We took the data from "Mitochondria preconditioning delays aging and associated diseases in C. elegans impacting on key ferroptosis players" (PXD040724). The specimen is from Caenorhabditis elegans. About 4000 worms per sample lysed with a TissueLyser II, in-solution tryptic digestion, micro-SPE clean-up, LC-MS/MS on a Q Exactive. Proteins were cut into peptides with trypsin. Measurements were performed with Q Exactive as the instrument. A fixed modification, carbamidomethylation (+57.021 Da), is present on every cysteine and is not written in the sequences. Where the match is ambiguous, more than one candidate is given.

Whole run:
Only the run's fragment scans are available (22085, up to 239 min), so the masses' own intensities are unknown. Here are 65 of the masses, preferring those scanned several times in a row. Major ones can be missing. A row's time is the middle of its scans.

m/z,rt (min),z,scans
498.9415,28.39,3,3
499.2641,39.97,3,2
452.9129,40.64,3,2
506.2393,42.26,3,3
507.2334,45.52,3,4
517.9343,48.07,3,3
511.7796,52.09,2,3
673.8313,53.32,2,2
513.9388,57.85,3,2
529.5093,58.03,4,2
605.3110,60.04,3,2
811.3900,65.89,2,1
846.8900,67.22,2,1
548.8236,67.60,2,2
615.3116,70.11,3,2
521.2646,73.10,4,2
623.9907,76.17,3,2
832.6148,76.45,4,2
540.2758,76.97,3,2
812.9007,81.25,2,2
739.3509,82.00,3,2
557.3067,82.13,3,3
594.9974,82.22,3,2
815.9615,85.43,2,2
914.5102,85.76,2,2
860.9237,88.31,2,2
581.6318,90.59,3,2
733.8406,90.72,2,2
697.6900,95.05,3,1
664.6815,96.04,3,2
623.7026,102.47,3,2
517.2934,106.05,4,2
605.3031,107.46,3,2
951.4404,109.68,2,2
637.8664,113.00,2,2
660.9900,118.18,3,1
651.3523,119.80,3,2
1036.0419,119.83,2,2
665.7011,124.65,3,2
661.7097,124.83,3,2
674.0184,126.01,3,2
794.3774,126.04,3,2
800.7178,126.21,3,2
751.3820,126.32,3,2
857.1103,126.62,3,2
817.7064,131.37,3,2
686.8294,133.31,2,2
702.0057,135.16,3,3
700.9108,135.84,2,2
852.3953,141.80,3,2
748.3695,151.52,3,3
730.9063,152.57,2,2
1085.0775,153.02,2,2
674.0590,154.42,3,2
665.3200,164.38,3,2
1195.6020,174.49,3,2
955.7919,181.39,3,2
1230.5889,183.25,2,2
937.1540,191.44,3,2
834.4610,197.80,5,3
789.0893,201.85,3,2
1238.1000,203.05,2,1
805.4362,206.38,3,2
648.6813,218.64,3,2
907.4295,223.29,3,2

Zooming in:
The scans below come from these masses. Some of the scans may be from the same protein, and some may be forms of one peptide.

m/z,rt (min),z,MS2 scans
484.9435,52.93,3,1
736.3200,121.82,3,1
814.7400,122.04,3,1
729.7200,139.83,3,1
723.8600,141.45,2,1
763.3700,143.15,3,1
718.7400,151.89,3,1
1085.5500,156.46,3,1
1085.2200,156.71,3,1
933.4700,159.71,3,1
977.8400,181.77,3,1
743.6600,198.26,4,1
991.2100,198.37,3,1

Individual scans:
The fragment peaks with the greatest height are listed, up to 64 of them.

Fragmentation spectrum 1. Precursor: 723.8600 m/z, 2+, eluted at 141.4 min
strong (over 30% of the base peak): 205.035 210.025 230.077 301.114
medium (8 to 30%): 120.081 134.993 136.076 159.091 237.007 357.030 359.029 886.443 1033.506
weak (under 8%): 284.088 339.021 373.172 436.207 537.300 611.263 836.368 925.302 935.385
Assignment: NDALFWYNLYK, 0.99
Annotated peaks:
| m/z | ion |
|---|---|
| 120.081 | Imm-F |
| 136.076 | Imm-Y |
| 159.091 | Imm-W |
| 230.077 | b2 |
| 284.088 | b3-NH3 |
| 301.114 | b3 |
| 537.300 | y4 |
| 611.263 | internal FWYN |
| 886.443 | y6 |
| 1033.506 | y7 |

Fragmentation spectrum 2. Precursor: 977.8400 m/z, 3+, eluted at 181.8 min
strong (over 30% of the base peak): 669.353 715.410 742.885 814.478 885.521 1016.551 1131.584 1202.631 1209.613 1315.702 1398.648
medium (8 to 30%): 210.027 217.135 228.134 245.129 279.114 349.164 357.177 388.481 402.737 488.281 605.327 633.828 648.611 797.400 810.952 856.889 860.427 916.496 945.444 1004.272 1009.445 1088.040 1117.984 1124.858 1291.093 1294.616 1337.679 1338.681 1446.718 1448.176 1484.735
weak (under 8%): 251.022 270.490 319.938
Assignment: unidentified

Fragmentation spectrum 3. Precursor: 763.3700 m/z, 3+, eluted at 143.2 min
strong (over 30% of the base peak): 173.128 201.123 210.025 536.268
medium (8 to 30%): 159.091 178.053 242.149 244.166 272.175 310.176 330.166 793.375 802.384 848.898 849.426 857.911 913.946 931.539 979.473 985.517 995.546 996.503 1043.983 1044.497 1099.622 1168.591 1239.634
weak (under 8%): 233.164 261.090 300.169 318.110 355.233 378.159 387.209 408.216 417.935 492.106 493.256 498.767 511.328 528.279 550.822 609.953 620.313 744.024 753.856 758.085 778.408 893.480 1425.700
Assignment: SLEMLQCWATAFANKPEYK selected as M+1, 0.99
Annotated peaks:
| m/z | ion |
|---|---|
| 159.091 | Imm-W |
| 173.128 | a2 |
| 201.123 | b2 |
| 242.149 | internal LQ |
| 261.090 | internal EM |
| 310.176 | y2 |
| 330.166 | b3 |
| 498.767 | y8^2 |
| 536.268 | y4 |
| 620.313 | y11^2 |
| 778.408 | y6 |
| 793.375 | y13^2 |
| 848.898 | y14-NH3^2 |
| 913.946 | y15^2 |
| 979.473 | y16^2 |
| 996.503 | y8 |
| 1043.983 | y17^2 |
| 1168.591 | y10 |
| 1239.634 | y11 |
| 1425.700 | y12 |

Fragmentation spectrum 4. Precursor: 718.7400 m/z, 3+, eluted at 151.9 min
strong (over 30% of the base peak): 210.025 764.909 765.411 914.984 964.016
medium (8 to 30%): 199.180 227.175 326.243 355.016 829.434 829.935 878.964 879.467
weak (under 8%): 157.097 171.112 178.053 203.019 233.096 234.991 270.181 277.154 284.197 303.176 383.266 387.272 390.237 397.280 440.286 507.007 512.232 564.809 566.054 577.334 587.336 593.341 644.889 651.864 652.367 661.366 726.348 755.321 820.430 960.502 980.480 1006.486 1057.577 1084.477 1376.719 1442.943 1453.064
Assignment: LIVAVEPEEVPRLDALFSR selected as M+1, 0.90
Annotated peaks:
| m/z | ion |
|---|---|
| 199.180 | a2 |
| 227.175 | b2 |
| 270.181 | internal VAV |
| 284.197 | internal IVA |
| 326.243 | b3 |
| 383.266 | internal IVAV |
| 397.280 | b4 |
| 587.336 | y10^2 |
| 593.341 | y5 |
| 651.864 | y11^2 |
| 652.367 | y11^2 iso1 |
| 764.909 | y13^2 |
| 765.411 | y13^2 iso1 |
| 820.430 | y14-H2O^2 |
| 829.434 | y14^2 |
| 829.935 | y14^2 iso1 |
| 878.964 | y15^2 |
| 879.467 | y15^2 iso1 |
| 964.016 | y17^2 |
| 1057.577 | y9-NH3 |

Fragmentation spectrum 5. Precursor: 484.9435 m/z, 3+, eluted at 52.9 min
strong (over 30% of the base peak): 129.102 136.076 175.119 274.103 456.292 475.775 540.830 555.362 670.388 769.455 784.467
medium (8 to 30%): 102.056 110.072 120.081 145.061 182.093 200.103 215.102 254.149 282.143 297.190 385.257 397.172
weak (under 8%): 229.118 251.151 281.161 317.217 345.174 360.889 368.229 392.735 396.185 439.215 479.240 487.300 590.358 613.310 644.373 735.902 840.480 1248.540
Assignment: SGEVPAKPSLQAIR, 0.90
Annotated peaks:
| m/z | ion |
|---|---|
| 102.056 | Imm-E |
| 145.061 | b2 |
| 175.119 | y1 |
| 274.103 | b3 |
| 297.190 | internal PAK |
| 392.735 | y7^2 |
| 487.300 | y4 |
| 540.830 | y10^2 |
| 590.358 | y11^2 |
| 670.388 | y6-NH3 |
| 784.467 | y7 |
Apparently also in the isolation window: QAVDVAPLR, charge 2, m/z 484.78; its peaks: b2 200.103, y3 385.257, y4 456.292, y5 555.362, y7 769.455

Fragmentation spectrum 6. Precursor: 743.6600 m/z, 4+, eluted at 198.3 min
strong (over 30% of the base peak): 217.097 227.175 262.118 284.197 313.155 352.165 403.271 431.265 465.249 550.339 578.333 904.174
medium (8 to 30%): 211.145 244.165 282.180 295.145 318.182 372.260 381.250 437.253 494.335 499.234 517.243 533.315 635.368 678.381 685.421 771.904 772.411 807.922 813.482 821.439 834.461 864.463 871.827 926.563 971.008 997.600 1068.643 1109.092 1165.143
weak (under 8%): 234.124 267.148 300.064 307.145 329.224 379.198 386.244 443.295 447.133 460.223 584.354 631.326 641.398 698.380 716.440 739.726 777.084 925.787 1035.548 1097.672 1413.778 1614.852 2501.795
Assignment: FNPLAVLFKDVISDDEVAAIQELAKPK selected as M+1, 0.90
Annotated peaks:
| m/z | ion |
|---|---|
| 234.124 | a2 |
| 244.165 | y2 |
| 262.118 | b2 |
| 372.260 | y3 |
| 443.295 | y4 |
| 584.354 | y11^2 |
| 685.421 | y6 |
| 771.904 | b14-NH3^2 |
| 772.411 | b14-NH3^2 iso1 |
| 777.084 | y21^3 |
| 813.482 | y7 |
| 926.563 | y8 |
| 971.008 | y18^2 |
| 997.600 | y9 |
| 1068.643 | y10 |
| 1165.143 | y21^2 |

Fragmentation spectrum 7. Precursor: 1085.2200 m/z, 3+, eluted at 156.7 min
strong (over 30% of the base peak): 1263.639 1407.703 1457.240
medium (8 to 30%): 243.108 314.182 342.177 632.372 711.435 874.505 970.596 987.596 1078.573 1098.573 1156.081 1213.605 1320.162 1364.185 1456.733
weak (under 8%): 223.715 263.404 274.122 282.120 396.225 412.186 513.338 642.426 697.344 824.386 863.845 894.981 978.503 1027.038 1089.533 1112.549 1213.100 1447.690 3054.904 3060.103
Assignment: AGNVVSSITDDSYGVRYPTADDLSGAAIGLLR, 0.90
Annotated peaks:
| m/z | ion |
|---|---|
| 243.108 | b3 |
| 314.182 | a4 |
| 342.177 | b4 |
| 642.426 | y6 |
| 894.981 | y17^2 |
| 970.596 | y10 |
| 1213.100 | y23^2 |
| 1213.605 | y23^2 iso1 |
| 1263.639 | y24^2 |
| 1320.162 | y25^2 |
| 1456.733 | y28^2 |
| 1457.240 | y28^2 iso1 |

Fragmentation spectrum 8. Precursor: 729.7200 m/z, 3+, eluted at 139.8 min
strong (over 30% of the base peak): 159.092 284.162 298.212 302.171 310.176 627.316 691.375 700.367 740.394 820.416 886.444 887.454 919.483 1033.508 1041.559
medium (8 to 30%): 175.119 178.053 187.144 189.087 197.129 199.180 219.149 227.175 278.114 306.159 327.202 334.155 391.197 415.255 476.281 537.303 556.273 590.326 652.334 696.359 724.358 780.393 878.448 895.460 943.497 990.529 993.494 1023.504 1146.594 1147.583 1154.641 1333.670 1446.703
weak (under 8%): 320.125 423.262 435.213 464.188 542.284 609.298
Relative to scan 1, the neutral mass is about 740.43 Da heavier. Recurring here: scan 1's y4, y6 and y7. Moved by the same mass: scan 1's b3 to 1041.559 (b10 here).
Assignment: STILPTKNDALFWYNLYK, 0.99
Annotated peaks:
| m/z | ion |
|---|---|
| 159.092 | Imm-W |
| 189.087 | b2 |
| 199.180 | internal IL-CO |
| 227.175 | internal IL |
| 278.114 | internal YN |
| 284.162 | b3-H2O |
| 302.171 | b3 |
| 306.159 | internal FW-CO |
| 310.176 | y2 |
| 327.202 | internal PTK |
| 334.155 | internal FW |
| 391.197 | internal YNL |
| 415.255 | b4 |
| 423.262 | y3 |
| 435.213 | y6-NH3^2 |
| 537.303 | y4 |
| 556.273 | internal PTKND |
| 700.367 | y5 |
| 878.448 | y14-NH3^2 |
| 886.444 | y6 |
| 887.454 | y6 iso1 |
| 943.497 | y15^2 |
| 1033.508 | y7 |
| 1041.559 | b10 |
| 1146.594 | y8 |
| 1154.641 | b11 |
| 1446.703 | y11 |

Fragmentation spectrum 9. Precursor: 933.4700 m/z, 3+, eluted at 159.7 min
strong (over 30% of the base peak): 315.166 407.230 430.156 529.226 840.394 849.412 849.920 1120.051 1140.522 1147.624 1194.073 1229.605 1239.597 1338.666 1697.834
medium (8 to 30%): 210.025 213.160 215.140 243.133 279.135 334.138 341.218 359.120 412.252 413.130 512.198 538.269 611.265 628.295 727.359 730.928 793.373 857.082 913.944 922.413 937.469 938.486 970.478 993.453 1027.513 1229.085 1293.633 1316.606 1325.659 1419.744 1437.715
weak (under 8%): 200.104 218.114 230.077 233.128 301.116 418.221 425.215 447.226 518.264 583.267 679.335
Assignment: not identified

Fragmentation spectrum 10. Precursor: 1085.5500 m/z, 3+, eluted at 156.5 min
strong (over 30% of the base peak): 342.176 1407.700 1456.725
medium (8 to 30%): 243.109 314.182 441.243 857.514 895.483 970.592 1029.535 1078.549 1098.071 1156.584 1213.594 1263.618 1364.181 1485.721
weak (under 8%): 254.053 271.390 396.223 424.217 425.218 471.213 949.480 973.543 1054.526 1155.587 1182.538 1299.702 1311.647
Assignment: AGNVVSSITDDSYGVRYPTADDLSGAAIGLLR selected as M+1, 0.90
Annotated peaks:
| m/z | ion |
|---|---|
| 243.109 | b3 |
| 314.182 | a4 |
| 342.176 | b4 |
| 424.217 | b5-NH3 |
| 441.243 | b5 |
| 857.514 | y9 |
| 970.592 | y10 |
| 1098.071 | y21^2 |
| 1155.587 | y22^2 |
| 1263.618 | y24^2 |
| 1311.647 | y25-NH3^2 |
| 1456.725 | y28^2 |

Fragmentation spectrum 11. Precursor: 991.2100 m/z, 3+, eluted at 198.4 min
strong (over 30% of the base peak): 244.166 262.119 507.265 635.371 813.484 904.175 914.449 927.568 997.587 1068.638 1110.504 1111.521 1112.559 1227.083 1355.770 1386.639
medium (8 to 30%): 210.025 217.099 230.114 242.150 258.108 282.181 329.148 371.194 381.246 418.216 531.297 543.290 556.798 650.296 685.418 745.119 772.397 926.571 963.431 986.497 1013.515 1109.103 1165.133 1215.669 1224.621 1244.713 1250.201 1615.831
Assignment: FNPLAVLFKDVISDDEVAAIQELAKPK selected as M+1, 0.90
Annotated peaks:
| m/z | ion |
|---|---|
| 242.150 | internal VAA |
| 244.166 | y2 |
| 262.119 | b2 |
| 282.181 | internal PLA |
| 371.194 | internal IQE |
| 543.290 | b5 |
| 685.418 | y6 |
| 813.484 | y7 |
| 926.571 | y8 |
| 927.568 | y8 iso1 |
| 997.587 | y9 |
| 1068.638 | y10 |
| 1165.133 | y21^2 |
| 1244.713 | b11 |
| 1250.201 | y23^2 |

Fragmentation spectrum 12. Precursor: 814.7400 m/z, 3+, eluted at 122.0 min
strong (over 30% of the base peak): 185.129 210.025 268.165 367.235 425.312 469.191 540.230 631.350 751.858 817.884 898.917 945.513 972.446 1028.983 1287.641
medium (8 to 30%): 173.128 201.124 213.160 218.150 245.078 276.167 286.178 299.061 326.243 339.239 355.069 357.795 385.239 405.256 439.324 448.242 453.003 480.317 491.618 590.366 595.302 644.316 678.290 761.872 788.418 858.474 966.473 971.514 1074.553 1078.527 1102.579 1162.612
Assignment: IATVLFYMSQPSHGGGTVFTEAK selected as M+1, 0.99
Annotated peaks:
| m/z | ion |
|---|---|
| 185.129 | b2 |
| 201.124 | y2-NH3 |
| 213.160 | internal VL |
| 218.150 | y2 |
| 268.165 | b3-H2O |
| 286.178 | b3 |
| 367.235 | b4-H2O |
| 385.239 | b4 |
| 448.242 | y4 |
| 480.317 | b5-H2O |
| 595.302 | y5 |
| 644.316 | y13^2 |
| 751.858 | y15^2 |
| 898.917 | y17^2 |
| 966.473 | y10 |
| 972.446 | y18^2 |
| 1028.983 | y19^2 |
| 1078.527 | y20^2 |
| 1287.641 | y13 |

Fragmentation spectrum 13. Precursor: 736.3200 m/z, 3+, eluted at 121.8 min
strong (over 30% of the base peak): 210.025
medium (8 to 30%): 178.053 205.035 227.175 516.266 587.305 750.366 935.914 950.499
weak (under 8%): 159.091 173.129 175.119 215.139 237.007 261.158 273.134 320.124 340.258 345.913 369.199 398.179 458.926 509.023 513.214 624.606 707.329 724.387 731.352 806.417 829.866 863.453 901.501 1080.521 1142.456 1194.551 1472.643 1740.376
Assignment: SSYPNWDYDSELYAFGHR, 0.99
Annotated peaks:
| m/z | ion |
|---|---|
| 159.091 | Imm-W |
| 175.119 | y1 |
| 320.124 | b3-H2O |
| 369.199 | y3 |
| 398.179 | internal PNW |
| 516.266 | y4 |
| 587.305 | y5 |
| 750.366 | y6 |
| 829.866 | y13^2 |
| 863.453 | y7 |
| 1194.551 | y10 |
| 1472.643 | y12 |

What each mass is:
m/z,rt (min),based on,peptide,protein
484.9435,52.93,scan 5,SGEVPAKPSLQAIR,hgrs-1
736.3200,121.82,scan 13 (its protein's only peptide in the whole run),SSYPNWDYDSELYAFGHR,mrpl-44 (rests on one peptide)
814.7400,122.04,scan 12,IATVLFYMSQPSHGGGTVFTEAK selected as M+1,dpy-18
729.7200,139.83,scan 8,STILPTKNDALFWYNLYK,dpy-18
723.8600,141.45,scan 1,NDALFWYNLYK,dpy-18
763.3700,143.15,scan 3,SLEMLQCWATAFANKPEYK selected as M+1,hgrs-1
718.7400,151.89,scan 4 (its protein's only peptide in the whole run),LIVAVEPEEVPRLDALFSR selected as M+1,Y45G12B.3 (rests on one peptide)
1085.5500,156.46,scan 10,AGNVVSSITDDSYGVRYPTADDLSGAAIGLLR selected as M+1,dpy-18
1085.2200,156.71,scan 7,AGNVVSSITDDSYGVRYPTADDLSGAAIGLLR,dpy-18
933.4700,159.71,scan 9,no label,-
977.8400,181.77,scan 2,no label,-
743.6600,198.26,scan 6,FNPLAVLFKDVISDDEVAAIQELAKPK selected as M+1,dpy-18
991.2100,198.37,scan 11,FNPLAVLFKDVISDDEVAAIQELAKPK selected as M+1,dpy-18

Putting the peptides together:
- Scans 1, 6, 7, 8, 10, 11 and 12: 5 peptides of Prolyl 4-hydroxylase subunit alpha-1 (dpy-18, Q10576). These scans cover residues 104-135, 326-352 and 443-483 of its 559 residues.
- Scans 3 and 5: 2 peptides of Hepatocyte growth factor-regulated tyrosine kinase substrate (hgrs-1, Q17796). These scans cover residues 34-47 and 105-123 of its 729 residues.